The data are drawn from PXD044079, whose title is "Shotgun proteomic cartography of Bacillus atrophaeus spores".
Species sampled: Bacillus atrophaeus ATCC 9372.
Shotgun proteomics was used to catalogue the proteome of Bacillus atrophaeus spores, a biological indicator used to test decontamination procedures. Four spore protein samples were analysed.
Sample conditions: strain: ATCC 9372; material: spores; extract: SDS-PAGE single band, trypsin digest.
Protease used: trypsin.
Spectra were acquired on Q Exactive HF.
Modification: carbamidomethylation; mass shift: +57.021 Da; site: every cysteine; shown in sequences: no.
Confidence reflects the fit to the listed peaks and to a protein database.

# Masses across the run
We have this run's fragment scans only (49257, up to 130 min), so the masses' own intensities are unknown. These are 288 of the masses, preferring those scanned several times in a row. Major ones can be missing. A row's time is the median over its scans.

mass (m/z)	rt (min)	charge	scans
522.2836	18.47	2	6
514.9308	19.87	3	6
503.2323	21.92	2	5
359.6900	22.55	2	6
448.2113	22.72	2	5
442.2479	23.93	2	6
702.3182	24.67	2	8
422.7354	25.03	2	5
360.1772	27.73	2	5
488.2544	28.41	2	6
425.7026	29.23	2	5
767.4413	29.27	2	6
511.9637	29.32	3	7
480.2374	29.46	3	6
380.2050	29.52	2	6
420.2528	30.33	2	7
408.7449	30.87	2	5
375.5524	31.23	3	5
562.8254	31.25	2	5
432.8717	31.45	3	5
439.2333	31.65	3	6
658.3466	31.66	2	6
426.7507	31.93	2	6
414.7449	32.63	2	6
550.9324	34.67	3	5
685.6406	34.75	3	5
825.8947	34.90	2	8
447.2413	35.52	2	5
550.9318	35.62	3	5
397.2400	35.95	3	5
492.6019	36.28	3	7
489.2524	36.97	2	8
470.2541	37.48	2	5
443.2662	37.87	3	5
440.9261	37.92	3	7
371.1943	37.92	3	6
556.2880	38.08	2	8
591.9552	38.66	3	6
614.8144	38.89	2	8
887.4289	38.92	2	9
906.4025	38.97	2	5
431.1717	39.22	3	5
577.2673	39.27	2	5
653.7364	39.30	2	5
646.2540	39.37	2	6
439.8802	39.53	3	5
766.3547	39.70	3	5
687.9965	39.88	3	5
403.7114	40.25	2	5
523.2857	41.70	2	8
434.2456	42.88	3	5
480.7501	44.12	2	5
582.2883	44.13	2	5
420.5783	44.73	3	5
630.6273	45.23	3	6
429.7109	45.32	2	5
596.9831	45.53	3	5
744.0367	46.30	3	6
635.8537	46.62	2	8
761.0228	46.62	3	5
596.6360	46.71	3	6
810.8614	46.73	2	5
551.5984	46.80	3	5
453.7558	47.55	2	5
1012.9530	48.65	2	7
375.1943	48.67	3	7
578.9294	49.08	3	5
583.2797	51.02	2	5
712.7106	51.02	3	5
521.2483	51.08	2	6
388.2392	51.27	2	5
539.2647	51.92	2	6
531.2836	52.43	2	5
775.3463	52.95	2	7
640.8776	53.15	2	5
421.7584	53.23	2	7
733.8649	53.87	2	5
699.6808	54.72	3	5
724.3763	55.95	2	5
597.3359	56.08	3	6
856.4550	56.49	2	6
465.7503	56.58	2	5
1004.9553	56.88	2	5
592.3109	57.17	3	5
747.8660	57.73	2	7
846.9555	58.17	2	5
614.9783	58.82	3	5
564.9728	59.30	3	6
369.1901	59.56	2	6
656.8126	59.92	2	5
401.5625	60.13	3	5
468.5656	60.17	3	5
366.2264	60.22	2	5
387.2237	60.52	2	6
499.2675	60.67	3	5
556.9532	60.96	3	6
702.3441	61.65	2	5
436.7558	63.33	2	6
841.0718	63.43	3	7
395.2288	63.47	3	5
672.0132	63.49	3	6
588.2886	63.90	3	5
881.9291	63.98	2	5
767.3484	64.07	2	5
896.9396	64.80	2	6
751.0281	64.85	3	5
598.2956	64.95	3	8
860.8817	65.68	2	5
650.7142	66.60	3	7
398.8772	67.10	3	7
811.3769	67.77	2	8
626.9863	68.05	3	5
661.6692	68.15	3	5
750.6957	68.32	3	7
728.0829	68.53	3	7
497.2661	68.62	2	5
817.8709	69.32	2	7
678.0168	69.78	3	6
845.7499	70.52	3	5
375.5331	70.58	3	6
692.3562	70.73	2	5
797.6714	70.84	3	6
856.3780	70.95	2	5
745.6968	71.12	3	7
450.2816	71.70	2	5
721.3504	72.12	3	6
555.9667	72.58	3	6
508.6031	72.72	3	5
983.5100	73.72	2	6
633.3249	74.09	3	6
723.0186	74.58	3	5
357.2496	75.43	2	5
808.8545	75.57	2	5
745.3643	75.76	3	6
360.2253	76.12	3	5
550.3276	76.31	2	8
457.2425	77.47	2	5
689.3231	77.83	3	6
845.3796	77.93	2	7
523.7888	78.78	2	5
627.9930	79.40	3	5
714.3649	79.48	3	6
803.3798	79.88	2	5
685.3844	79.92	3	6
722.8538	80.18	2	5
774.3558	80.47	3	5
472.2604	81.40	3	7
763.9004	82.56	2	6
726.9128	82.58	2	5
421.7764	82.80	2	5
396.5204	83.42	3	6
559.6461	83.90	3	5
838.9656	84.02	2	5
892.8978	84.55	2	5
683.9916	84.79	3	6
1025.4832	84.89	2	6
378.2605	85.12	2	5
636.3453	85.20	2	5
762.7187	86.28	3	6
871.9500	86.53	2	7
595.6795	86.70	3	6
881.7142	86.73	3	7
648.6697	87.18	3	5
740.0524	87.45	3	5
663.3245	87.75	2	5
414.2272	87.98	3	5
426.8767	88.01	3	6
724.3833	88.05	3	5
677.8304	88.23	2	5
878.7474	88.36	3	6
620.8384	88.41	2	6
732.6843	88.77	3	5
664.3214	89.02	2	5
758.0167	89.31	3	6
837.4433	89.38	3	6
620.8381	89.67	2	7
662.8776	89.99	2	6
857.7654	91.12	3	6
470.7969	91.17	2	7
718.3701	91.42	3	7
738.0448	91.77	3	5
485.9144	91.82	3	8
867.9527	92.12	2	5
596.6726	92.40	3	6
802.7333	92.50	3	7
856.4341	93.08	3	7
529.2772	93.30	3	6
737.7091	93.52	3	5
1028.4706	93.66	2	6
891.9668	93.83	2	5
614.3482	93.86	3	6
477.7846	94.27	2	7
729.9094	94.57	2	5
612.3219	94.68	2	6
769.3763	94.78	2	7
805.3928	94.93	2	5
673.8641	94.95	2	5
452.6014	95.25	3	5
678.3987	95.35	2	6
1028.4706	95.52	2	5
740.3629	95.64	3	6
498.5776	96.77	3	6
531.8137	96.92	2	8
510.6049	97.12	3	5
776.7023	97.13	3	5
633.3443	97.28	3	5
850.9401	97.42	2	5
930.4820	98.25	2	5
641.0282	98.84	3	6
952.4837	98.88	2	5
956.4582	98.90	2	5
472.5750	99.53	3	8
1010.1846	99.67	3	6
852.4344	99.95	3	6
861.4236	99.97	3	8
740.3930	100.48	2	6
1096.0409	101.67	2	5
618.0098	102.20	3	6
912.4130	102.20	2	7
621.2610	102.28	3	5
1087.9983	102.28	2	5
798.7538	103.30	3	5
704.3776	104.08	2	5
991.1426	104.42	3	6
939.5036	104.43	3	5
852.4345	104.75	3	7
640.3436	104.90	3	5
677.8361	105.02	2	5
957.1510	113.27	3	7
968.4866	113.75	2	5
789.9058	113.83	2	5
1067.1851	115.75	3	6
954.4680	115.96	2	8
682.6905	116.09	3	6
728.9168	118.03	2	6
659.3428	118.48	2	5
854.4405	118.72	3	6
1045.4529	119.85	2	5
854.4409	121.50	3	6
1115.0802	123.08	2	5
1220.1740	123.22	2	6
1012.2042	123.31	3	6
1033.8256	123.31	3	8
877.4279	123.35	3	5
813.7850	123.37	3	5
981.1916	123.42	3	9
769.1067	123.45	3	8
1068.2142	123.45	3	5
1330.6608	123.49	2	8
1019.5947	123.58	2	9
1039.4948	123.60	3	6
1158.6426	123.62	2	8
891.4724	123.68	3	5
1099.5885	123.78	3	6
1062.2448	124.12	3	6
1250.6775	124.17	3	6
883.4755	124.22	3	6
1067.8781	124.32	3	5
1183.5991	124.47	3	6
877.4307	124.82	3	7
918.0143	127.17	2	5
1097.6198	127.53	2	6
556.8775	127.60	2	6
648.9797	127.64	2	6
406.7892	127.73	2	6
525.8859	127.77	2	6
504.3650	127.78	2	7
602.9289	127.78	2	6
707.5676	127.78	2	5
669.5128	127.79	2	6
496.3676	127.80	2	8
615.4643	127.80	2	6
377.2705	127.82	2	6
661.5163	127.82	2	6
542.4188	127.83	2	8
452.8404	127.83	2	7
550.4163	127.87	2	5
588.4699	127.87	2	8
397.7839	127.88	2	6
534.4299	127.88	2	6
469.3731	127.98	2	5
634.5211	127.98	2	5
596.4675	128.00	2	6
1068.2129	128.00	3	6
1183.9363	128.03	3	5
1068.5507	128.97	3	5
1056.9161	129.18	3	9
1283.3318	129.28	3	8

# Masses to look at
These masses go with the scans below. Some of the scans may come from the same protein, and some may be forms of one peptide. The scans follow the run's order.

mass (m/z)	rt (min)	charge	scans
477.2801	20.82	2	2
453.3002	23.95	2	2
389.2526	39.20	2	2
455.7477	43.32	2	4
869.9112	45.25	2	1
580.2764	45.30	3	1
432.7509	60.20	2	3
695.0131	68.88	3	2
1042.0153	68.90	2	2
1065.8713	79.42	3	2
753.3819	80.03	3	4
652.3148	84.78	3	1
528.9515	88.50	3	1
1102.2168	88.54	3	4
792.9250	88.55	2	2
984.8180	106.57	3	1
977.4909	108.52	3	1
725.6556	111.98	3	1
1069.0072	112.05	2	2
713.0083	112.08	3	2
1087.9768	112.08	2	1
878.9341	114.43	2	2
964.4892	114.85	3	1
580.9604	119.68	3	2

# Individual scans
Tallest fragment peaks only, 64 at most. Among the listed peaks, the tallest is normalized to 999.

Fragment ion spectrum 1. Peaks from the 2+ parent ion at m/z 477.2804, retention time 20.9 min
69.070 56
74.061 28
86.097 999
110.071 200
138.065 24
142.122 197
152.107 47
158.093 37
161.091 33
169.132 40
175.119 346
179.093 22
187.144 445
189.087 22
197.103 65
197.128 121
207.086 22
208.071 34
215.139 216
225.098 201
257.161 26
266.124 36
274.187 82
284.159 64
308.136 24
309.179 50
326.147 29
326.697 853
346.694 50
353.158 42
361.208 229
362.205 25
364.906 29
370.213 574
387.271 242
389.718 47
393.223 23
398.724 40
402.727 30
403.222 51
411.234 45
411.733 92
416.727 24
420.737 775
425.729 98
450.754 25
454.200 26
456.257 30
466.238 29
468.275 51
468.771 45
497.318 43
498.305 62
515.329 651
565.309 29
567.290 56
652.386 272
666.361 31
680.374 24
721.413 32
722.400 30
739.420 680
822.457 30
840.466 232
Top candidate: ITSHQLVR
How sure: almost certain, 99%
From: Oxidoreductase (BATR1942_02850, A0ABM5LUI0)
Peak annotations:
69.070 56 none
74.061 28 imm T
86.097 999 imm L/I
110.071 200 imm H
138.065 24 none
142.122 197 none
152.107 47 none
158.093 37 y1-NH3
161.091 33 TS-CO internal
169.132 40 none
175.119 346 y1
179.093 22 none
187.144 445 a2
189.087 22 TS internal
197.103 65 SH-CO internal
197.128 121 b2-H2O
207.086 22 SH-H2O internal
208.071 34 none
215.139 216 b2
225.098 201 SH internal
257.161 26 y2-NH3
266.124 36 HQ internal
274.187 82 y2
284.159 64 b3-H2O
308.136 24 TSH-H2O internal
309.179 50 none
326.147 29 TSH internal
326.697 853 y5 2+
346.694 50 none
353.158 42 SHQ internal
361.208 229 y6-H2O 2+
362.205 25 none
364.906 29 none
370.213 574 y6 2+
387.271 242 y3
389.718 47 none
393.223 23 none
398.724 40 none
402.727 30 none
403.222 51 none
411.234 45 none
411.733 92 y7-H2O 2+
416.727 24 none
420.737 775 y7 2+
425.729 98 none
450.754 25 none
454.200 26 TSHQ internal
456.257 30 none
466.238 29 SHQL internal
468.275 51 precursor-H2O 2+
468.771 45 none
497.318 43 y4-H2O
498.305 62 y4-NH3
515.329 651 y4
565.309 29 none
567.290 56 b5
652.386 272 y5
666.361 31 none
680.374 24 b6
721.413 32 y6-H2O
722.400 30 none
739.420 680 y6
822.457 30 y7-H2O
840.466 232 y7

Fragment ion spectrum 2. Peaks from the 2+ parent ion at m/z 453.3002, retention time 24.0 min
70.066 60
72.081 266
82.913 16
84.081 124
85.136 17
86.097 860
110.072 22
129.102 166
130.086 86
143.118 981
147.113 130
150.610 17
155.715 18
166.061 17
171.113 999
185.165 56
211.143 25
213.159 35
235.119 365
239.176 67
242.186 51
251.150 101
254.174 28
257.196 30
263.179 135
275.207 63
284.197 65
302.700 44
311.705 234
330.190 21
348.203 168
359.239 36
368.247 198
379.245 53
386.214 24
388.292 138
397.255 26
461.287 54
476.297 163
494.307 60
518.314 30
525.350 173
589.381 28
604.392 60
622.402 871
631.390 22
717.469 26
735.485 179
Top candidate: AVLPHLKK
How sure: almost certain, 99%
From: Oxidoreductase (BATR1942_02850, A0ABM5LUI0)
Peak annotations:
70.066 60 imm P
72.081 266 imm V
82.913 16 none
84.081 124 imm K-NH3
85.136 17 none
86.097 860 imm L/I
110.072 22 imm H
129.102 166 y1-H2O
130.086 86 y1-NH3
143.118 981 a2
147.113 130 y1
150.610 17 none
155.715 18 none
166.061 17 none
171.113 999 b2
185.165 56 VL-CO internal
211.143 25 LP internal
213.159 35 VL internal
235.119 365 PH internal
239.176 67 none
242.186 51 LK internal
251.150 101 HL internal
254.174 28 none
257.196 30 y2-H2O
263.179 135 y4 2+
275.207 63 y2
284.197 65 b3
302.700 44 none
311.705 234 y5 2+
330.190 21 none
348.203 168 LPH internal
359.239 36 none
368.247 198 y6 2+
379.245 53 HLK internal
386.214 24 none
388.292 138 y3
397.255 26 none
461.287 54 LPHL internal
476.297 163 PHLK internal
494.307 60 none
518.314 30 none
525.350 173 y4
589.381 28 none
604.392 60 none
622.402 871 y5
631.390 22 b6
717.469 26 none
735.485 179 y6

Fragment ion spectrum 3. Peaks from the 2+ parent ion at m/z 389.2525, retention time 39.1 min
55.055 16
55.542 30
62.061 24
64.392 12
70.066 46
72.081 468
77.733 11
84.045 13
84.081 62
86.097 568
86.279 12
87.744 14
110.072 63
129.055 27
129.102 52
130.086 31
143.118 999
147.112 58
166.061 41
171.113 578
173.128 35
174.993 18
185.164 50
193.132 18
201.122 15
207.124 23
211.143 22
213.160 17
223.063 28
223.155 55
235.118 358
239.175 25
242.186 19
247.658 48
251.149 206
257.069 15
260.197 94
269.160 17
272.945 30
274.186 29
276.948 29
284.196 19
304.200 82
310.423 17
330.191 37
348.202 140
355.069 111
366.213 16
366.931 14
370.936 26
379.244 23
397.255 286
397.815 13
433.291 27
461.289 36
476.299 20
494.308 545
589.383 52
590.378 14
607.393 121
Compared with scan 2, the neutral mass is about 128.10 Da lighter. Recurring here: that scan's b2, b3 and y1. Shifted by that mass, divided by the ion's charge: that scan's y3 to 260.20 (y2 here), y4 to 397.26 (y3 here), y5 to 494.31 (y4 here), y5 2+ to 247.66 (y4 2+ here), y6 to 607.39 (y5 here).
Top candidate: AVLPHLK
How sure: almost certain, 99%
From: Oxidoreductase (BATR1942_02850, A0ABM5LUI0)
Peak annotations:
55.055 16 none
55.542 30 none
62.061 24 none
64.392 12 none
70.066 46 imm P
72.081 468 imm V
77.733 11 none
84.045 13 none
84.081 62 imm K-NH3
86.097 568 imm L/I
86.279 12 none
87.744 14 none
110.072 63 imm H
129.055 27 none
129.102 52 y1-H2O
130.086 31 y1-NH3
143.118 999 a2
147.112 58 y1
166.061 41 none
171.113 578 b2
173.128 35 none
174.993 18 none
185.164 50 VL-CO internal
193.132 18 none
201.122 15 none
207.124 23 PH-CO internal
211.143 22 LP internal
213.160 17 VL internal
223.063 28 none
223.155 55 HL-CO internal
235.118 358 PH internal
239.175 25 none
242.186 19 y2-H2O
247.658 48 y4 2+
251.149 206 HL internal
257.069 15 none
260.197 94 y2
269.160 17 none
272.945 30 none
274.186 29 none
276.948 29 none
284.196 19 b3
304.200 82 y5 2+
310.423 17 none
330.191 37 none
348.202 140 LPH internal
355.069 111 none
366.213 16 none
366.931 14 none
370.936 26 none
379.244 23 y3-H2O
397.255 286 y3
397.815 13 none
433.291 27 none
461.289 36 LPHL internal
476.299 20 y4-H2O
494.308 545 y4
589.383 52 none
590.378 14 none
607.393 121 y5

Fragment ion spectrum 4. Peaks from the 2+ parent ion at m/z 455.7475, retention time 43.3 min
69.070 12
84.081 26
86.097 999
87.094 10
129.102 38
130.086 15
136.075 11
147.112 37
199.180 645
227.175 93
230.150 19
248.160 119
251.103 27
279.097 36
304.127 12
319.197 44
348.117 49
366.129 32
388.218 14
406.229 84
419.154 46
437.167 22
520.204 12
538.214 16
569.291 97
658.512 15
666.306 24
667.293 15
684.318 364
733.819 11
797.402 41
Top candidate: LIDYSATK
How sure: almost certain, 99%
From: Oxidoreductase (BATR1942_02850, A0ABM5LUI0)
Peak annotations:
69.070 12 none
84.081 26 imm K-NH3
86.097 999 imm L/I
87.094 10 none
129.102 38 y1-H2O
130.086 15 y1-NH3
136.075 11 imm Y
147.112 37 y1
199.180 645 a2
227.175 93 b2
230.150 19 y2-H2O
248.160 119 y2
251.103 27 YS internal
279.097 36 DY internal
304.127 12 none
319.197 44 y3
348.117 49 DYS-H2O internal
366.129 32 DYS internal
388.218 14 y4-H2O
406.229 84 y4
419.154 46 none
437.167 22 DYSA internal
520.204 12 none
538.214 16 none
569.291 97 y5
658.512 15 none
666.306 24 y6-H2O
667.293 15 y6-NH3
684.318 364 y6
733.819 11 none
797.402 41 y7

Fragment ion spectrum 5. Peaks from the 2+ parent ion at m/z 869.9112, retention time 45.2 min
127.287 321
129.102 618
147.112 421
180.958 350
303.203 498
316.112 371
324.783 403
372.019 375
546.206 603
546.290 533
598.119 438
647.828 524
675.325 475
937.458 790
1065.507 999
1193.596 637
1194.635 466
Top candidate: DAEETKQYVENEGVK
How sure: almost certain, 99%
From: Oxidoreductase (BATR1942_02850, A0ABM5LUI0)
Peak annotations:
127.287 321 none
129.102 618 y1-H2O
147.112 421 y1
180.958 350 none
303.203 498 y3
316.112 371 b3
324.783 403 none
372.019 375 none
546.206 603 b5
546.290 533 y5
598.119 438 none
647.828 524 y11 2+
675.325 475 y6
937.458 790 y8
1065.507 999 y9
1193.596 637 y10
1194.635 466 none

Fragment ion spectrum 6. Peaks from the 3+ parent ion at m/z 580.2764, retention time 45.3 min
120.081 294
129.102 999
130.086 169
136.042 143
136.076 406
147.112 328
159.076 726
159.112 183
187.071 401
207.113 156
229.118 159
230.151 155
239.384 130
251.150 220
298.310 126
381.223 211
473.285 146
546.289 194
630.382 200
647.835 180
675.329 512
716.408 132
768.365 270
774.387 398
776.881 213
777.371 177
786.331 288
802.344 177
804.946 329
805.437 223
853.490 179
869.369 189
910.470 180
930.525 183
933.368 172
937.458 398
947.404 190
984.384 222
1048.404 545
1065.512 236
Same neutral mass as scan 5, in a different charge state and at about the same time. Shared peaks include scan 5's y1, y5, y6, y8, y9 and y11 2+.
Top candidate: DAEETKQYVENEGVK
How sure: almost certain, 99%
From: Oxidoreductase (BATR1942_02850, A0ABM5LUI0)
Peak annotations:
120.081 294 none
129.102 999 y1-H2O
130.086 169 y1-NH3
136.042 143 none
136.076 406 imm Y
147.112 328 y1
159.076 726 a2
159.112 183 none
187.071 401 b2
207.113 156 none
229.118 159 VE internal
230.151 155 TK internal
239.384 130 none
251.150 220 none
298.310 126 none
381.223 211 none
473.285 146 none
546.289 194 y5
630.382 200 none
647.835 180 y11 2+
675.329 512 y6
716.408 132 none
768.365 270 y13-NH3 2+
774.387 398 y7
776.881 213 y13 2+
777.371 177 none
786.331 288 none
802.344 177 b7
804.946 329 none
805.437 223 none
853.490 179 none
869.369 189 none
910.470 180 none
930.525 183 none
933.368 172 none
937.458 398 y8
947.404 190 b8-H2O
984.384 222 none
1048.404 545 none
1065.512 236 y9

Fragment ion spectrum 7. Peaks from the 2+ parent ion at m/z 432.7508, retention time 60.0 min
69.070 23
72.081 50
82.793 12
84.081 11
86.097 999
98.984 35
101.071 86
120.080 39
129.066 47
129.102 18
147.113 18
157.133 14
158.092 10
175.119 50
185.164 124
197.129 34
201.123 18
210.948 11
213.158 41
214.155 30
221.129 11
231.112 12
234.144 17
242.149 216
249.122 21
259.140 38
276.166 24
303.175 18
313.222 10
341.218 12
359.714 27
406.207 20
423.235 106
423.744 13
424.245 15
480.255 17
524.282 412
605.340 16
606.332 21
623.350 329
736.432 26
Top candidate: GAIVTFTR
How sure: almost certain, 99%
From: Oxidoreductase (BATR1942_02850, A0ABM5LUI0)
Peak annotations:
69.070 23 none
72.081 50 imm V
82.793 12 none
84.081 11 none
86.097 999 imm L/I
98.984 35 none
101.071 86 a2
120.080 39 imm F
129.066 47 b2
129.102 18 none
147.113 18 none
157.133 14 none
158.092 10 y1-NH3
175.119 50 y1
185.164 124 IV-CO internal
197.129 34 none
201.123 18 VT internal
210.948 11 none
213.158 41 IV internal
214.155 30 a3
221.129 11 TF-CO internal
231.112 12 TF-H2O internal
234.144 17 none
242.149 216 b3
249.122 21 TF internal
259.140 38 y2-NH3
276.166 24 y2
303.175 18 y5-H2O 2+
313.222 10 a4
341.218 12 b4
359.714 27 y6-H2O 2+
406.207 20 y3-NH3
423.235 106 y3
423.744 13 precursor-H2O 2+
424.245 15 none
480.255 17 none
524.282 412 y4
605.340 16 y5-H2O
606.332 21 none
623.350 329 y5
736.432 26 y6

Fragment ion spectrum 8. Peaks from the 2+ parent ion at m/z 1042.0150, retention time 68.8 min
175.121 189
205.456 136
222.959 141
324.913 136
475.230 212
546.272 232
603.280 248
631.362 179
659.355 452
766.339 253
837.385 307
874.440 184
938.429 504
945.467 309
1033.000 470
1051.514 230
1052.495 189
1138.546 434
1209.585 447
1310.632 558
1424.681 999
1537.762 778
Top candidate: KGCSIINTASITAYQGNER
How sure: almost certain, 99%
From: Oxidoreductase (BATR1942_02850, A0ABM5LUI0)
Peak annotations:
175.121 189 y1
205.456 136 none
222.959 141 none
324.913 136 none
475.230 212 y4
546.272 232 b5
603.280 248 y5
631.362 179 a6
659.355 452 b6
766.339 253 y6
837.385 307 y7
874.440 184 b8
938.429 504 y8
945.467 309 b9
1033.000 470 precursor-H2O 2+
1051.514 230 y9
1052.495 189 none
1138.546 434 y10
1209.585 447 y11
1310.632 558 y12
1424.681 999 y13
1537.762 778 y14

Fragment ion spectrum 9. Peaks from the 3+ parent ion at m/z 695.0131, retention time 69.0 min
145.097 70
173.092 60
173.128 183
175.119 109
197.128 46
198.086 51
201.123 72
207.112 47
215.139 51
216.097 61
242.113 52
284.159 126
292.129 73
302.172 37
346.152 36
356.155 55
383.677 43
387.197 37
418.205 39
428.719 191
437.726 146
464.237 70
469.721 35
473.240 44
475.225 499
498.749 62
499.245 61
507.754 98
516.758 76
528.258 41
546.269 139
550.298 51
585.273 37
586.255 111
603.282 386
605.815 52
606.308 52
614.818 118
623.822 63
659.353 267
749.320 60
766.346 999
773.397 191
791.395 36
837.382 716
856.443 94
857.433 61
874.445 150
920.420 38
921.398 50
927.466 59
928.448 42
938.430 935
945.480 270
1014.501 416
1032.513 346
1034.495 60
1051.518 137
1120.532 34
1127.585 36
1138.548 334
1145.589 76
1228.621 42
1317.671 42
The same neutral mass as scan 8, at another charge and at about the same time. Recurring here: that scan's y1, y4, y5, y6, y7, y8, y9 and y10.
Top candidate: KGCSIINTASITAYQGNER
How sure: almost certain, 99%
From: Oxidoreductase (BATR1942_02850, A0ABM5LUI0)
Peak annotations:
145.097 70 TA-CO internal
173.092 60 TA internal
173.128 183 SI-CO internal
175.119 109 y1
197.128 46 IT-H2O internal
198.086 51 NT-H2O internal
201.123 72 SI internal
207.112 47 none
215.139 51 IT internal
216.097 61 NT internal
242.113 52 none
284.159 126 SIT-H2O internal
292.129 73 YQ internal
302.172 37 SIT internal
346.152 36 b3
356.155 55 none
383.677 43 y6 2+
387.197 37 b7 2+
418.205 39 y3
428.719 191 b8-H2O 2+
437.726 146 b8 2+
464.237 70 b9-H2O 2+
469.721 35 y8 2+
473.240 44 b9 2+
475.225 499 y4
498.749 62 none
499.245 61 none
507.754 98 b10-H2O 2+
516.758 76 b10 2+
528.258 41 b5-H2O
546.269 139 b5
550.298 51 none
585.273 37 y5-H2O
586.255 111 y5-NH3
603.282 386 y5
605.815 52 none
606.308 52 none
614.818 118 b12-H2O 2+
623.822 63 b12 2+
659.353 267 b6
749.320 60 y6-NH3
766.346 999 y6
773.397 191 b7
791.395 36 none
837.382 716 y7
856.443 94 b8-H2O
857.433 61 none
874.445 150 b8
920.420 38 y8-H2O
921.398 50 y8-NH3
927.466 59 b9-H2O
928.448 42 b9-NH3
938.430 935 y8
945.480 270 b9
1014.501 416 b10-H2O
1032.513 346 b10
1034.495 60 y9-NH3
1051.518 137 y9
1120.532 34 y10-H2O
1127.585 36 b11-H2O
1138.548 334 y10
1145.589 76 b11
1228.621 42 b12-H2O
1317.671 42 b13

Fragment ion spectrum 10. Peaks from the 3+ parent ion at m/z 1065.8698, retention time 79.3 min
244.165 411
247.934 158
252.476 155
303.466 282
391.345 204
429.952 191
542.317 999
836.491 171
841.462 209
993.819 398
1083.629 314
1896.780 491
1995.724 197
Top candidate: TLPPQHQNQQPGFEYVMDPRPVFDKPK via the M+2 peak
How sure: about even, 55%
Also possible: none of these (about even, 45%)
From: Oxidoreductase (BATR1942_02850, A0ABM5LUI0), if the peptide is right
Peak annotations:
244.165 411 y2
247.934 158 none
252.476 155 none
303.466 282 none
391.345 204 none
429.952 191 none
542.317 999 y9 2+
836.491 171 none
841.462 209 none
993.819 398 y25 3+
1083.629 314 y9
1896.780 491 none
1995.724 197 none

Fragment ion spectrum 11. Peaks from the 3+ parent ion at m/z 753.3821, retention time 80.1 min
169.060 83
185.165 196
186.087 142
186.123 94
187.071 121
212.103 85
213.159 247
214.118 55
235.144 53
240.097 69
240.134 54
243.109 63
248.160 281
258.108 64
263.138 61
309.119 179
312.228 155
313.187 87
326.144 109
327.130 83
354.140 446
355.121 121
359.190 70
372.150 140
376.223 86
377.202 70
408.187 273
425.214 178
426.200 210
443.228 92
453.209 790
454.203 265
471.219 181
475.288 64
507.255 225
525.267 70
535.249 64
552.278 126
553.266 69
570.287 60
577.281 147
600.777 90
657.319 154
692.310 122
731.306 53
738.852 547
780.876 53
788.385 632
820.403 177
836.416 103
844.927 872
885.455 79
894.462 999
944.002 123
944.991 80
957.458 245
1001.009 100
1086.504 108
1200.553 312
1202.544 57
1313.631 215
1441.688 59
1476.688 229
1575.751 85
Top candidate: EGANVVIVYLNEHKDAEETK
How sure: almost certain, 99%
From: Oxidoreductase (BATR1942_02850, A0ABM5LUI0)
Peak annotations:
169.060 83 b2-H2O
185.165 196 VI-CO internal
186.087 142 AN internal
186.123 94 NV-CO internal
187.071 121 b2
212.103 85 none
213.159 247 VI internal
214.118 55 NV internal
235.144 53 VY-CO internal
240.097 69 b3-H2O
240.134 54 none
243.109 63 GAN internal
248.160 281 y2
258.108 64 b3
263.138 61 VY internal
309.119 179 none
312.228 155 VVI internal
313.187 87 NVV internal
326.144 109 none
327.130 83 none
354.140 446 b4-H2O
355.121 121 b4-NH3
359.190 70 y3-H2O
372.150 140 b4
376.223 86 IVY internal
377.202 70 y3
408.187 273 none
425.214 178 none
426.200 210 none
443.228 92 none
453.209 790 b5-H2O
454.203 265 none
471.219 181 b5
475.288 64 VIVY internal
507.255 225 none
525.267 70 none
535.249 64 none
552.278 126 b6-H2O
553.266 69 b6-NH3
570.287 60 b6
577.281 147 y5
600.777 90 y10 2+
657.319 154 y11 2+
692.310 122 y6
731.306 53 none
738.852 547 y12 2+
780.876 53 none
788.385 632 y13 2+
820.403 177 y7
836.416 103 y14-NH3 2+
844.927 872 y14 2+
885.455 79 y15-H2O 2+
894.462 999 y15 2+
944.002 123 y16 2+
944.991 80 none
957.458 245 y8
1001.009 100 y17 2+
1086.504 108 y9
1200.553 312 y10
1202.544 57 none
1313.631 215 y11
1441.688 59 none
1476.688 229 y12
1575.751 85 y13

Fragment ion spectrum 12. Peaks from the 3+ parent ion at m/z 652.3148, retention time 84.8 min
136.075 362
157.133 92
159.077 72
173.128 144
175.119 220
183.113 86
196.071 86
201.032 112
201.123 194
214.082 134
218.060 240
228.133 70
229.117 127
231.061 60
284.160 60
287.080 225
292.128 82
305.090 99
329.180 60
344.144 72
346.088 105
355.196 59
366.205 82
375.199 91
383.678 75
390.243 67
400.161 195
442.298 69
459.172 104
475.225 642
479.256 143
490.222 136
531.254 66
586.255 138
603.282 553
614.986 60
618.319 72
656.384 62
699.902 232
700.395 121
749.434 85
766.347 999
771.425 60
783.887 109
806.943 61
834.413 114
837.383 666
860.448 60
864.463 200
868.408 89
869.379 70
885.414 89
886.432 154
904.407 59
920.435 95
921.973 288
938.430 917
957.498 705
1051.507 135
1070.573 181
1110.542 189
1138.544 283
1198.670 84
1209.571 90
Against scan 8, the neutral mass is about 128.09 Da lighter. Recurring here: scan 8's y4, y5, y6, y7, y8, y9, y10 and y11. Moved by the same mass: scan 8's b6 to 531.25 (b5 here).
Top candidate: GCSIINTASITAYQGNER
How sure: almost certain, 99%
From: Oxidoreductase (BATR1942_02850, A0ABM5LUI0)
Peak annotations:
136.075 362 imm Y
157.133 92 none
159.077 72 AS internal
173.128 144 SI-CO internal
175.119 220 y1
183.113 86 SI-H2O internal
196.071 86 none
201.032 112 none
201.123 194 SI internal
214.082 134 none
218.060 240 b2
228.133 70 IN internal
229.117 127 none
231.061 60 none
284.160 60 none
287.080 225 b3-H2O
292.128 82 YQ internal
305.090 99 b3
329.180 60 INT internal
344.144 72 none
346.088 105 none
355.196 59 none
366.205 82 none
375.199 91 none
383.678 75 y6 2+
390.243 67 none
400.161 195 b4-H2O
442.298 69 none
459.172 104 none
475.225 642 y4
479.256 143 none
490.222 136 none
531.254 66 b5
586.255 138 y5-NH3
603.282 553 y5
614.986 60 none
618.319 72 none
656.384 62 none
699.902 232 none
700.395 121 none
749.434 85 none
766.347 999 y6
771.425 60 none
783.887 109 none
806.943 61 none
834.413 114 none
837.383 666 y7
860.448 60 none
864.463 200 none
868.408 89 none
869.379 70 none
885.414 89 none
886.432 154 none
904.407 59 b9
920.435 95 none
921.973 288 none
938.430 917 y8
957.498 705 none
1051.507 135 y9
1070.573 181 none
1110.542 189 none
1138.544 283 y10
1198.670 84 none
1209.571 90 y11
Another precursor seems to contribute: IDDDVSLKLPELKDAER, 3+, precursor 652.68. Ions: 229.12 -> b2, 344.14 -> b3, 375.20 -> y3, 459.17 -> b4, 490.22 -> y4, 618.32 -> y5, 860.45 -> y7, 957.50 -> y8, 1070.57 -> y9, 1198.67 -> y10

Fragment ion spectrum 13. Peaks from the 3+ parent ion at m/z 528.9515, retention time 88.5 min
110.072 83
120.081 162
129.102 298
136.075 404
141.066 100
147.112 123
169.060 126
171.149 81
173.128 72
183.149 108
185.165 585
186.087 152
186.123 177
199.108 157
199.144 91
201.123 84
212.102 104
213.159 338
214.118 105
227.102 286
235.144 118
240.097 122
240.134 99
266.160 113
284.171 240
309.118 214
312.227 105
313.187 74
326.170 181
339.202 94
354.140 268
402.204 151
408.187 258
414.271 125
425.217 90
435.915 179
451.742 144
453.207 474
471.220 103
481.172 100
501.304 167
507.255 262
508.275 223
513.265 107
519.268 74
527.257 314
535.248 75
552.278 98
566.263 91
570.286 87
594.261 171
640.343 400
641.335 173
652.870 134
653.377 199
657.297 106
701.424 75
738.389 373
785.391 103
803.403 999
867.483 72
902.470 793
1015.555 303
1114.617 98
Relative to scan 11, this peptide measures about 673.29 Da lighter. Shared peaks include that scan's b5 and b6. Shifted by that mass: scan 11's y7 to 147.11 (y1 here), y8 to 284.17 (y2 here), y10 to 527.26 (y4 here), y11 to 640.34 (y5 here), y12 to 803.40 (y6 here).
Top candidate: EGANVVIVYLNEHK
How sure: almost certain, 99%
From: Oxidoreductase (BATR1942_02850, A0ABM5LUI0)
Peak annotations:
110.072 83 imm H
120.081 162 none
129.102 298 y1-H2O
136.075 404 imm Y
141.066 100 none
147.112 123 y1
169.060 126 b2-H2O
171.149 81 VV-CO internal
173.128 72 none
183.149 108 none
185.165 585 VI-CO internal
186.087 152 AN internal
186.123 177 NV-CO internal
199.108 157 none
199.144 91 VV internal
201.123 84 none
212.102 104 none
213.159 338 VI internal
214.118 105 NV internal
227.102 286 none
235.144 118 none
240.097 122 b3-H2O
240.134 99 none
266.160 113 y2-H2O
284.171 240 y2
309.118 214 none
312.227 105 VVI internal
313.187 74 NVV internal
326.170 181 none
339.202 94 none
354.140 268 b4-H2O
402.204 151 y6 2+
408.187 258 none
414.271 125 none
425.217 90 none
435.915 179 none
451.742 144 y7 2+
453.207 474 b5-H2O
471.220 103 b5
481.172 100 none
501.304 167 none
507.255 262 none
508.275 223 y8 2+
513.265 107 none
519.268 74 none
527.257 314 y4
535.248 75 none
552.278 98 b6-H2O
566.263 91 none
570.286 87 b6
594.261 171 none
640.343 400 y5
641.335 173 none
652.870 134 none
653.377 199 none
657.297 106 none
701.424 75 none
738.389 373 none
785.391 103 y6-H2O
803.403 999 y6
867.483 72 none
902.470 793 y7
1015.555 303 y8
1114.617 98 y9

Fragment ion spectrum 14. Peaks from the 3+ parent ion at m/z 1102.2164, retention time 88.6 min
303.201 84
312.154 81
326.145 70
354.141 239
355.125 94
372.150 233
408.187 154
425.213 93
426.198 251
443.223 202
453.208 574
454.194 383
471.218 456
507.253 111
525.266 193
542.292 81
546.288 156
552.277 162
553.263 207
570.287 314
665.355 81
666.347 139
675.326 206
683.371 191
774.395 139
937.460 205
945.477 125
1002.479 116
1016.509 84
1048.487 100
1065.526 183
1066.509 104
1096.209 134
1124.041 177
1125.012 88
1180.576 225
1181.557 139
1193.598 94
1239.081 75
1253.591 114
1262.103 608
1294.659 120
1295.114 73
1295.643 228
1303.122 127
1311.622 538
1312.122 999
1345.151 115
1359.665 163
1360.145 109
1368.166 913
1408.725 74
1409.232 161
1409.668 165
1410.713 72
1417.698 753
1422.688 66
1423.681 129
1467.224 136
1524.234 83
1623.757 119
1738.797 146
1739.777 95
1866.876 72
Against scan 11, this peptide measures about 1046.50 Da heavier. Shared peaks include scan 11's b4, b5 and b6. Moved by the same mass: that scan's y2 to 1294.66 (y11 here), y3 to 1423.68 (y12 here), y5 to 1623.76 (y14 here), y6 to 1738.80 (y15 here), y7 to 1866.88 (y16 here).
Top candidate: EGANVVIVYLNEHKDAEETKQYVENEGVK
How sure: almost certain, 99%
From: Oxidoreductase (BATR1942_02850, A0ABM5LUI0)
Peak annotations:
303.201 84 y3
312.154 81 none
326.145 70 none
354.141 239 b4-H2O
355.125 94 b4-NH3
372.150 233 b4
408.187 154 none
425.213 93 none
426.198 251 none
443.223 202 a5
453.208 574 b5-H2O
454.194 383 b5-NH3
471.218 456 b5
507.253 111 none
525.266 193 none
542.292 81 a6
546.288 156 y5
552.277 162 b6-H2O
553.263 207 b6-NH3
570.287 314 b6
665.355 81 b7-H2O
666.347 139 b7-NH3
675.326 206 y6
683.371 191 b7
774.395 139 y7
937.460 205 y8
945.477 125 none
1002.479 116 y17 2+
1016.509 84 y26 3+
1048.487 100 y9-NH3
1065.526 183 y9
1066.509 104 none
1096.209 134 precursor-H2O 3+
1124.041 177 y19 2+
1125.012 88 none
1180.576 225 y20 2+
1181.557 139 none
1193.598 94 y10
1239.081 75 none
1253.591 114 y21-NH3 2+
1262.103 608 y21 2+
1294.659 120 y11
1295.114 73 none
1295.643 228 none
1303.122 127 y22-NH3 2+
1311.622 538 y22 2+
1312.122 999 y22 2+ iso1
1345.151 115 none
1359.665 163 y23-NH3 2+
1360.145 109 none
1368.166 913 y23 2+
1408.725 74 y24-H2O 2+
1409.232 161 y24-H2O 2+ iso1
1409.668 165 none
1410.713 72 none
1417.698 753 y24 2+
1422.688 66 none
1423.681 129 y12
1467.224 136 y25 2+
1524.234 83 y26 2+
1623.757 119 y14
1738.797 146 y15
1739.777 95 none
1866.876 72 y16

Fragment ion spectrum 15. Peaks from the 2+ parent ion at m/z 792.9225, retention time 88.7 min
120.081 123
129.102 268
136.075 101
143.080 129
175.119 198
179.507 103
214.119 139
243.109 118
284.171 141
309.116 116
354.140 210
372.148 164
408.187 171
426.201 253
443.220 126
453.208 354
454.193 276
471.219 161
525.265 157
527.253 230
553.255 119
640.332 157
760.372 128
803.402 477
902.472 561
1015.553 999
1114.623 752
The same neutral mass as scan 13, at another charge and at about the same time. Shared peaks include scan 13's b5, y2, y4, y5, y6, y7, y8 and y9.
Top candidate: EGANVVIVYLNEHK
How sure: almost certain, 99%
From: Oxidoreductase (BATR1942_02850, A0ABM5LUI0)
Peak annotations:
120.081 123 none
129.102 268 y1-H2O
136.075 101 imm Y
143.080 129 none
175.119 198 none
179.507 103 none
214.119 139 NV internal
243.109 118 GAN internal
284.171 141 y2
309.116 116 none
354.140 210 b4-H2O
372.148 164 b4
408.187 171 none
426.201 253 none
443.220 126 y7-NH3 2+
453.208 354 b5-H2O
454.193 276 b5-NH3
471.219 161 b5
525.265 157 none
527.253 230 y4
553.255 119 b6-NH3
640.332 157 y5
760.372 128 none
803.402 477 y6
902.472 561 y7
1015.553 999 y8
1114.623 752 y9

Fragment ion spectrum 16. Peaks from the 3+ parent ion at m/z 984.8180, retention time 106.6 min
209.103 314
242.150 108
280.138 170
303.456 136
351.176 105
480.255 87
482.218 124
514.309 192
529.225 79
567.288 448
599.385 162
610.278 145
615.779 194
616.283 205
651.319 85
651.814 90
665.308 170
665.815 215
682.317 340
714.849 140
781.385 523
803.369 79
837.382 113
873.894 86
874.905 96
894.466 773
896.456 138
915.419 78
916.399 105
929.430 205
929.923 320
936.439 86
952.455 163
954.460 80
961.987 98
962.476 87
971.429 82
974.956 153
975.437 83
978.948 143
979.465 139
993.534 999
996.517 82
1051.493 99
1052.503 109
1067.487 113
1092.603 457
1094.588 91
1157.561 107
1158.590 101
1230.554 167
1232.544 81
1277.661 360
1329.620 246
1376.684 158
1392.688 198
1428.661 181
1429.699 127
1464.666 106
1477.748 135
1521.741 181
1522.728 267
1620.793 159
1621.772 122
Top candidate: unidentified

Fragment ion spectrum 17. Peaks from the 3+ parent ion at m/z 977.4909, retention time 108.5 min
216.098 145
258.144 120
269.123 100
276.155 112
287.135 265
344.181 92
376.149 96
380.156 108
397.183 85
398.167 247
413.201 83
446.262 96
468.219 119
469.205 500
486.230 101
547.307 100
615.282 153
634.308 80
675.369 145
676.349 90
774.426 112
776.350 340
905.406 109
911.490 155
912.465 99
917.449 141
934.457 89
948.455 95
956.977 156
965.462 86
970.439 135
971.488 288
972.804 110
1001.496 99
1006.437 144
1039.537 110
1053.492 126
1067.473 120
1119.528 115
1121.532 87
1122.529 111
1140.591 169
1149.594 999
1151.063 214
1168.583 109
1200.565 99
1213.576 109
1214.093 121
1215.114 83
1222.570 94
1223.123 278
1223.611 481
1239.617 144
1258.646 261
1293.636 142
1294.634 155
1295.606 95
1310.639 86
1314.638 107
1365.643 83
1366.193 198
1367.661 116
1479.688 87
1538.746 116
Top candidate: unknown

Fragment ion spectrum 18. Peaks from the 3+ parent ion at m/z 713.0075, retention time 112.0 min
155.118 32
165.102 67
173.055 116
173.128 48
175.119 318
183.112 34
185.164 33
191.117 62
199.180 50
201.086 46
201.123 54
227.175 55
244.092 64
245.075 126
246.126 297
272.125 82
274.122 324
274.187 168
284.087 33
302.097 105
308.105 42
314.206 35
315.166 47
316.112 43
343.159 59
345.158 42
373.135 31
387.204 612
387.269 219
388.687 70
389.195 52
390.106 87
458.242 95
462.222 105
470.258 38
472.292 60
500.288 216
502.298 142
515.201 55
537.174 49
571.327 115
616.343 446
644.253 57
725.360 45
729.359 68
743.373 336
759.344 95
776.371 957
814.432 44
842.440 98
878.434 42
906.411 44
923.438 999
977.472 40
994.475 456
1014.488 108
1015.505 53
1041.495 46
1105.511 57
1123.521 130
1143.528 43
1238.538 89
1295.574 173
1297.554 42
Top candidate: CLLIAGDVGDEAFCNDIVR
How sure: almost certain, 99%
From: Oxidoreductase (BATR1942_02850, A0ABM5LUI0)
Peak annotations:
155.118 32 none
165.102 67 none
173.055 116 GD internal
173.128 48 none
175.119 318 y1
183.112 34 none
185.164 33 none
191.117 62 none
199.180 50 LL-CO internal
201.086 46 EA internal
201.123 54 none
227.175 55 LL internal
244.092 64 AGD internal
245.075 126 DE internal
246.126 297 a2
272.125 82 GDV internal
274.122 324 b2
274.187 168 y2
284.087 33 GDE-H2O internal
302.097 105 GDE internal
308.105 42 FC internal
314.206 35 none
315.166 47 none
316.112 43 DEA internal
343.159 59 NDI internal
345.158 42 none
373.135 31 GDEA internal
387.204 612 b3
387.269 219 y3
388.687 70 y6 2+
389.195 52 none
390.106 87 CND internal
458.242 95 none
462.222 105 y7 2+
470.258 38 none
472.292 60 a4
500.288 216 b4
502.298 142 y4
515.201 55 none
537.174 49 FCND internal
571.327 115 b5
616.343 446 y5
644.253 57 none
725.360 45 b7-H2O
729.359 68 none
743.373 336 b7
759.344 95 y6-NH3
776.371 957 y6
814.432 44 none
842.440 98 b8
878.434 42 none
906.411 44 y7-NH3
923.438 999 y7
977.472 40 none
994.475 456 y8
1014.488 108 b10
1015.505 53 none
1041.495 46 none
1105.511 57 y9-H2O
1123.521 130 y9
1143.528 43 b11
1238.538 89 y10
1295.574 173 y11
1297.554 42 none

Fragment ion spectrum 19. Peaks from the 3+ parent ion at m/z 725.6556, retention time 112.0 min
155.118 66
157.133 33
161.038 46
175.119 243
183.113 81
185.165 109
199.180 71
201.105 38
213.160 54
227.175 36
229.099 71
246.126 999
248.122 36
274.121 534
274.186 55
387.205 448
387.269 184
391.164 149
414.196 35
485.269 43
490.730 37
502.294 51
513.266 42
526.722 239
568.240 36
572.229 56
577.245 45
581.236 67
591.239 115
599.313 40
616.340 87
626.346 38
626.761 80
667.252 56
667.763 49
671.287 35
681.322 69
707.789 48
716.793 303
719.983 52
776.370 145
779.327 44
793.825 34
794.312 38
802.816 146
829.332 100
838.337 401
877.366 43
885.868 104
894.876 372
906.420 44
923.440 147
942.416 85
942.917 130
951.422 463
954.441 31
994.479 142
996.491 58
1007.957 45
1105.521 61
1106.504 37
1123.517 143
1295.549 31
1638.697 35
Relative to scan 18, the neutral mass is about 37.94 Da heavier. The peaks in common include scan 18's y3, y4, y5, y6, y7, y8, y9 and y11.
Top candidate: CLLIAGDVGDEAFCNDIVR, carrying a calcium ion in place of two protons (+37.947 Da) at an undetermined site
How sure: highly likely, 90%
From: Oxidoreductase (BATR1942_02850, A0ABM5LUI0)
Peak annotations:
155.118 66 none
157.133 33 none
161.038 46 none
175.119 243 y1
183.113 81 none
185.165 109 IV-CO internal
199.180 71 LL-CO internal
201.105 38 none
213.160 54 IV internal
227.175 36 LL internal
229.099 71 none
246.126 999 a2
248.122 36 none
274.121 534 b2
274.186 55 y2
387.205 448 b3
387.269 184 y3
391.164 149 none
414.196 35 none
485.269 43 y4-NH3
490.730 37 none
502.294 51 y4
513.266 42 none
526.722 239 none
568.240 36 none
572.229 56 none
577.245 45 none
581.236 67 none
591.239 115 none
599.313 40 y5-NH3
616.340 87 y5
626.346 38 none
626.761 80 none
667.252 56 none
667.763 49 none
671.287 35 none
681.322 69 none
707.789 48 none
716.793 303 none
719.983 52 precursor-NH3 3+
776.370 145 y6
779.327 44 none
793.825 34 none
794.312 38 y14-NH3 2+
802.816 146 y14 2+
829.332 100 y15-H2O 2+
838.337 401 y15 2+
877.366 43 none
885.868 104 y16-H2O 2+
894.876 372 y16 2+
906.420 44 y7-NH3
923.440 147 y7
942.416 85 y17-H2O 2+
942.917 130 y17-NH3 2+
951.422 463 y17 2+
954.441 31 none
994.479 142 y8
996.491 58 none
1007.957 45 y18 2+
1105.521 61 y9-H2O
1106.504 37 y9-NH3
1123.517 143 y9
1295.549 31 y11
1638.697 35 none

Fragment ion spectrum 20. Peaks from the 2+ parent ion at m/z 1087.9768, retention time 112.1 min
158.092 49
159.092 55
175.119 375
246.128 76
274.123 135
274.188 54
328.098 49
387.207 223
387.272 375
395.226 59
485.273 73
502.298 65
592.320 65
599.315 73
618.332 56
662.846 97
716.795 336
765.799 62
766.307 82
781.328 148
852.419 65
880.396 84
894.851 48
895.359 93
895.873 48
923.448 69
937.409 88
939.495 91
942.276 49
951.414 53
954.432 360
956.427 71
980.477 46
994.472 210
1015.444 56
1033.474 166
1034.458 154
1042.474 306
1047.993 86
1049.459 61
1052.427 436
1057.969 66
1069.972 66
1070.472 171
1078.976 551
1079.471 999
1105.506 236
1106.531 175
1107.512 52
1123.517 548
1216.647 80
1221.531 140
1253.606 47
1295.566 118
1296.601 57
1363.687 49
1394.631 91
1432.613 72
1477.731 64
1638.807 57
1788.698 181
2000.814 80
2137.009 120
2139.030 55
Same neutral mass as scan 19, in a different charge state and at about the same time. Shared peaks include scan 19's y2, y3, y4, y7, y8, y9, y11 and y17 2+.
Top candidate: CLLIAGDVGDEAFCNDIVR, carrying a calcium ion in place of two protons (+37.947 Da) at an undetermined site
How sure: highly likely, 90%
From: Oxidoreductase (BATR1942_02850, A0ABM5LUI0)
Peak annotations:
158.092 49 y1-NH3
159.092 55 none
175.119 375 y1
246.128 76 a2
274.123 135 b2
274.188 54 y2
328.098 49 none
387.207 223 b3
387.272 375 y3
395.226 59 none
485.273 73 y4-NH3
502.298 65 y4
592.320 65 none
599.315 73 y5-NH3
618.332 56 none
662.846 97 none
716.795 336 none
765.799 62 y13-NH3 2+
766.307 82 y13-NH3 2+ iso1
781.328 148 b7
852.419 65 none
880.396 84 b8
894.851 48 none
895.359 93 none
895.873 48 none
923.448 69 y7
937.409 88 b9
939.495 91 none
942.276 49 none
951.414 53 y17 2+
954.432 360 none
956.427 71 none
980.477 46 none
994.472 210 y8
1015.444 56 none
1033.474 166 none
1034.458 154 none
1042.474 306 none
1047.993 86 none
1049.459 61 none
1052.427 436 b10
1057.969 66 none
1069.972 66 none
1070.472 171 none
1078.976 551 precursor-H2O 2+
1079.471 999 precursor-NH3 2+
1105.506 236 y9-H2O
1106.531 175 none
1107.512 52 none
1123.517 548 y9
1216.647 80 none
1221.531 140 y10-NH3
1253.606 47 none
1295.566 118 y11
1296.601 57 none
1363.687 49 none
1394.631 91 y12
1432.613 72 none
1477.731 64 none
1638.807 57 none
1788.698 181 b16
2000.814 80 b18
2137.009 120 none
2139.030 55 none

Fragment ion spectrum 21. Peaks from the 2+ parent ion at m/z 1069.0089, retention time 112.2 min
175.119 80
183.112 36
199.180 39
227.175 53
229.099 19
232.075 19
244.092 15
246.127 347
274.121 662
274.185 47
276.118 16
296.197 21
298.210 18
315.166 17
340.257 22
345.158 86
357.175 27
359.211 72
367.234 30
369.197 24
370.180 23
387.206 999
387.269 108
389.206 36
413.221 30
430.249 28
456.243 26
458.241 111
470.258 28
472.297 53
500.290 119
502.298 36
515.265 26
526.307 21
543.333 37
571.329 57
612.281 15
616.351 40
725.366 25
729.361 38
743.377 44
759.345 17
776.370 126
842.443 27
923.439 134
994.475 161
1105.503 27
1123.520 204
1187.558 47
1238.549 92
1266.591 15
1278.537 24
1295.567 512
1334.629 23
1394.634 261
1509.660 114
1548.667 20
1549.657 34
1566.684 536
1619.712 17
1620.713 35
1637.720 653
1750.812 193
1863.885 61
The same neutral mass as scan 18, at another charge and at about the same time. Shared peaks include scan 18's y3, y4, y6, y7, y8, y9, y10 and y11.
Top candidate: CLLIAGDVGDEAFCNDIVR
How sure: almost certain, 99%
From: Oxidoreductase (BATR1942_02850, A0ABM5LUI0)
Peak annotations:
175.119 80 y1
183.112 36 none
199.180 39 LL-CO internal
227.175 53 LL internal
229.099 19 none
232.075 19 none
244.092 15 AGD internal
246.127 347 a2
274.121 662 b2
274.185 47 y2
276.118 16 none
296.197 21 none
298.210 18 LIA internal
315.166 17 none
340.257 22 LLI internal
345.158 86 none
357.175 27 IAGD internal
359.211 72 a3
367.234 30 none
369.197 24 b3-H2O
370.180 23 none
387.206 999 b3
387.269 108 y3
389.206 36 none
413.221 30 none
430.249 28 none
456.243 26 none
458.241 111 none
470.258 28 none
472.297 53 a4
500.290 119 b4
502.298 36 y4
515.265 26 none
526.307 21 none
543.333 37 a5
571.329 57 b5
612.281 15 none
616.351 40 none
725.366 25 b7-H2O
729.361 38 none
743.377 44 b7
759.345 17 y6-NH3
776.370 126 y6
842.443 27 b8
923.439 134 y7
994.475 161 y8
1105.503 27 y9-H2O
1123.520 204 y9
1187.558 47 none
1238.549 92 y10
1266.591 15 none
1278.537 24 y11-NH3
1295.567 512 y11
1334.629 23 none
1394.634 261 y12
1509.660 114 y13
1548.667 20 y14-H2O
1549.657 34 y14-NH3
1566.684 536 y14
1619.712 17 y15-H2O
1620.713 35 none
1637.720 653 y15
1750.812 193 y16
1863.885 61 y17

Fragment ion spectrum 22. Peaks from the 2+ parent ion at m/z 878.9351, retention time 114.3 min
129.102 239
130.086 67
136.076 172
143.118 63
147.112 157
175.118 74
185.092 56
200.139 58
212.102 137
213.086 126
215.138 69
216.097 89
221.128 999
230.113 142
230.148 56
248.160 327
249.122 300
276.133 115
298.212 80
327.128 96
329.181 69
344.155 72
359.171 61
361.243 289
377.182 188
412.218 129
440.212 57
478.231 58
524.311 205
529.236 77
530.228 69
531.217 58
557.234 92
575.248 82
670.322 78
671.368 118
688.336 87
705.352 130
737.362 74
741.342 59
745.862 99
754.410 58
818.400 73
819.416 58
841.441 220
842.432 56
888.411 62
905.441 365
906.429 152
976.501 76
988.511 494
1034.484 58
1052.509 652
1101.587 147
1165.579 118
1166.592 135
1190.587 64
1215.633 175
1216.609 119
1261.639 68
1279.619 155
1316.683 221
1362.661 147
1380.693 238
Top candidate: TFQTNIFSM(ox)FYLTK
How sure: almost certain, 99%
From: Oxidoreductase (BATR1942_02850, A0ABM5LUI0)
Peak annotations:
129.102 239 y1-H2O
130.086 67 y1-NH3
136.076 172 imm Y
143.118 63 none
147.112 157 y1
175.118 74 none
185.092 56 none
200.139 58 none
212.102 137 QT-H2O internal
213.086 126 none
215.138 69 LT internal
216.097 89 TN internal
221.128 999 a2
230.113 142 QT internal
230.148 56 y2-H2O
248.160 327 y2
249.122 300 b2
276.133 115 FQ internal
298.212 80 none
327.128 96 none
329.181 69 TNI internal
344.155 72 QTN internal
359.171 61 b3-H2O
361.243 289 y3
377.182 188 b3
412.218 129 none
440.212 57 none
478.231 58 b4
524.311 205 y4
529.236 77 none
530.228 69 none
531.217 58 none
557.234 92 none
575.248 82 b5-NH3
670.322 78 none
671.368 118 y5
688.336 87 b6-NH3
705.352 130 b6
737.362 74 none
741.342 59 none
745.862 99 y12-H2O 2+
754.410 58 y6-CH4SO
818.400 73 y6
819.416 58 y13-H2O 2+
841.441 220 y7-CH4SO
842.432 56 none
888.411 62 y7-NH3
905.441 365 y7
906.429 152 none
976.501 76 none
988.511 494 y8-CH4SO
1034.484 58 y8-H2O
1052.509 652 y8
1101.587 147 y9-CH4SO
1165.579 118 y9
1166.592 135 y9 iso1
1190.587 64 none
1215.633 175 y10-CH4SO
1216.609 119 none
1261.639 68 y10-H2O
1279.619 155 y10
1316.683 221 y11-CH4SO
1362.661 147 y11-H2O
1380.693 238 y11

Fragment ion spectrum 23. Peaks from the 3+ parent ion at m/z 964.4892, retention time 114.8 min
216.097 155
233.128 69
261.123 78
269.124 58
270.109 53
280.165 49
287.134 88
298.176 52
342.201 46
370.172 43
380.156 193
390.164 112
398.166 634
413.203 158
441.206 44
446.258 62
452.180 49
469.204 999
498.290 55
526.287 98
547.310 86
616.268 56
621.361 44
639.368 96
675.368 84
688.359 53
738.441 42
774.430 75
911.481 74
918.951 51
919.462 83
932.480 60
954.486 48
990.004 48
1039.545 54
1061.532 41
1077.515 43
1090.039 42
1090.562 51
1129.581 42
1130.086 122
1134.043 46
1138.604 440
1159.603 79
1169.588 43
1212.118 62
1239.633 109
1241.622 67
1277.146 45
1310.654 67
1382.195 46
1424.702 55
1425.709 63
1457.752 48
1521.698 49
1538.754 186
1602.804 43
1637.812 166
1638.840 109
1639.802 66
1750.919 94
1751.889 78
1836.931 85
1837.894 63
Top candidate: (pyro)-QASQAFPSIDILVNNAAEQHVQTGIEK
How sure: almost certain, 99%
From: Oxidoreductase (BATR1942_02850, A0ABM5LUI0)
Peak annotations:
216.097 155 SQ internal
233.128 69 none
261.123 78 none
269.124 58 ASQ-H2O internal
270.109 53 b3
280.165 49 PSI-H2O internal
287.134 88 ASQ internal
298.176 52 PSI internal
342.201 46 IDI internal
370.172 43 a4
380.156 193 b4-H2O
390.164 112 none
398.166 634 b4
413.203 158 PSID internal
441.206 44 a5
446.258 62 y4
452.180 49 b5-NH3
469.204 999 b5
498.290 55 none
526.287 98 PSIDI internal
547.310 86 y5
616.268 56 b6
621.361 44 none
639.368 96 PSIDIL internal
675.368 84 y6
688.359 53 none
738.441 42 none
774.430 75 y7
911.481 74 y8
918.951 51 none
919.462 83 none
932.480 60 y17 2+
954.486 48 none
990.004 48 y18 2+
1039.545 54 y9
1061.532 41 none
1077.515 43 none
1090.039 42 none
1090.562 51 none
1129.581 42 y21-H2O 2+
1130.086 122 y21-NH3 2+
1134.043 46 none
1138.604 440 y21 2+
1159.603 79 none
1169.588 43 none
1212.118 62 y22 2+
1239.633 109 y11
1241.622 67 none
1277.146 45 none
1310.654 67 y12
1382.195 46 y26-NH3 2+
1424.702 55 y13
1425.709 63 y13 iso1
1457.752 48 none
1521.698 49 y14-NH3
1538.754 186 y14
1602.804 43 none
1637.812 166 y15
1638.840 109 none
1639.802 66 none
1750.919 94 y16
1751.889 78 none
1836.931 85 none
1837.894 63 none

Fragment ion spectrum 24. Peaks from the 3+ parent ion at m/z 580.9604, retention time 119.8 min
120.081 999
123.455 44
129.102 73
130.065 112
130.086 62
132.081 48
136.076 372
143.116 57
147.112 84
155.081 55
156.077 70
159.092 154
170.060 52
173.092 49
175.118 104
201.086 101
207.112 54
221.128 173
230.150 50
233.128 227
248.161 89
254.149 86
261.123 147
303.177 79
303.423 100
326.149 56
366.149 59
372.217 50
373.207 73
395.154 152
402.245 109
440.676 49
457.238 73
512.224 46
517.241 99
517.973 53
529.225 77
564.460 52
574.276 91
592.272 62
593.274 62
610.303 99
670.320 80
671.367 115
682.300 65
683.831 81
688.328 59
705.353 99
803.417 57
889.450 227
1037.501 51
Relative to scan 22, this peptide measures about 16.00 Da lighter. Recurring here: scan 22's b6, y1, y2 and y5. Shifted by that mass: scan 22's y7 to 889.45.
Top candidate: TFQTNIFSMFYLTK
How sure: highly likely, 90%
From: Oxidoreductase (BATR1942_02850, A0ABM5LUI0)
Peak annotations:
120.081 999 imm F
123.455 44 none
129.102 73 y1-H2O
130.065 112 none
130.086 62 y1-NH3
132.081 48 none
136.076 372 imm Y
143.116 57 none
147.112 84 y1
155.081 55 none
156.077 70 none
159.092 154 none
170.060 52 none
173.092 49 none
175.118 104 none
201.086 101 none
207.112 54 none
221.128 173 a2
230.150 50 y2-H2O
233.128 227 none
248.161 89 y2
254.149 86 y4-NH3 2+
261.123 147 none
303.177 79 none
303.423 100 none
326.149 56 none
366.149 59 FSM internal
372.217 50 none
373.207 73 none
395.154 152 none
402.245 109 none
440.676 49 none
457.238 73 QTNI internal
512.224 46 none
517.241 99 none
517.973 53 none
529.225 77 none
564.460 52 none
574.276 91 none
592.272 62 b5
593.274 62 none
610.303 99 none
670.320 80 none
671.367 115 y5
682.300 65 none
683.831 81 none
688.328 59 b6-NH3
705.353 99 b6
803.417 57 none
889.450 227 y7
1037.501 51 none

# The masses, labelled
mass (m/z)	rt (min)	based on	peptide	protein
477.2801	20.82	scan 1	ITSHQLVR	Oxidoreductase (A0ABM5LUI0)
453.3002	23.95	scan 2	AVLPHLKK	Oxidoreductase (A0ABM5LUI0)
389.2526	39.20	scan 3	AVLPHLK	Oxidoreductase (A0ABM5LUI0)
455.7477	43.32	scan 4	LIDYSATK	Oxidoreductase (A0ABM5LUI0)
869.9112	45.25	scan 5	DAEETKQYVENEGVK	Oxidoreductase (A0ABM5LUI0)
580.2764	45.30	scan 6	DAEETKQYVENEGVK	Oxidoreductase (A0ABM5LUI0)
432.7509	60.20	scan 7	GAIVTFTR	Oxidoreductase (A0ABM5LUI0)
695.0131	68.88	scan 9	KGCSIINTASITAYQGNER	Oxidoreductase (A0ABM5LUI0)
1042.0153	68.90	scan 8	KGCSIINTASITAYQGNER	Oxidoreductase (A0ABM5LUI0)
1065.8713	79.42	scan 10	TLPPQHQNQQPGFEYVMDPRPVFDKPK via the M+2 peak (uncertain)	Oxidoreductase (A0ABM5LUI0), if the peptide is right
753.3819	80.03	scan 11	EGANVVIVYLNEHKDAEETK	Oxidoreductase (A0ABM5LUI0)
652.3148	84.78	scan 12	GCSIINTASITAYQGNER	Oxidoreductase (A0ABM5LUI0)
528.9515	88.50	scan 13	EGANVVIVYLNEHK	Oxidoreductase (A0ABM5LUI0)
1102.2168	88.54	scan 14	EGANVVIVYLNEHKDAEETKQYVENEGVK	Oxidoreductase (A0ABM5LUI0)
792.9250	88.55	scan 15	EGANVVIVYLNEHK	Oxidoreductase (A0ABM5LUI0)
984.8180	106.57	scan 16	no label	-
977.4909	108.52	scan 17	no label	-
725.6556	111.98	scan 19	CLLIAGDVGDEAFCNDIVR plus a calcium ion in place of two protons (+37.947 Da), site not determined	Oxidoreductase (A0ABM5LUI0)
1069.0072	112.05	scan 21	CLLIAGDVGDEAFCNDIVR	Oxidoreductase (A0ABM5LUI0)
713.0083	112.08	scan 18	CLLIAGDVGDEAFCNDIVR	Oxidoreductase (A0ABM5LUI0)
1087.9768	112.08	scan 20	CLLIAGDVGDEAFCNDIVR with a calcium ion in place of two protons (+37.947 Da); the site is not settled	Oxidoreductase (A0ABM5LUI0)
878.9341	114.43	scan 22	TFQTNIFSM(ox)FYLTK	Oxidoreductase (A0ABM5LUI0)
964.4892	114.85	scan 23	(pyro)-QASQAFPSIDILVNNAAEQHVQTGIEK	Oxidoreductase (A0ABM5LUI0)
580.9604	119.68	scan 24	TFQTNIFSMFYLTK	Oxidoreductase (A0ABM5LUI0)

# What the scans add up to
- Scans 1, 2, 3, 4, 5, 6, 7, 8, 9, 11, 12, 13, 14, 15, 18, 19, 20, 21, 22, 23 and 24: 14 peptides of Oxidoreductase (BATR1942_02850, A0ABM5LUI0). These scans cover residues 64-202 of its 285 residues. Scan 10 may belong here too.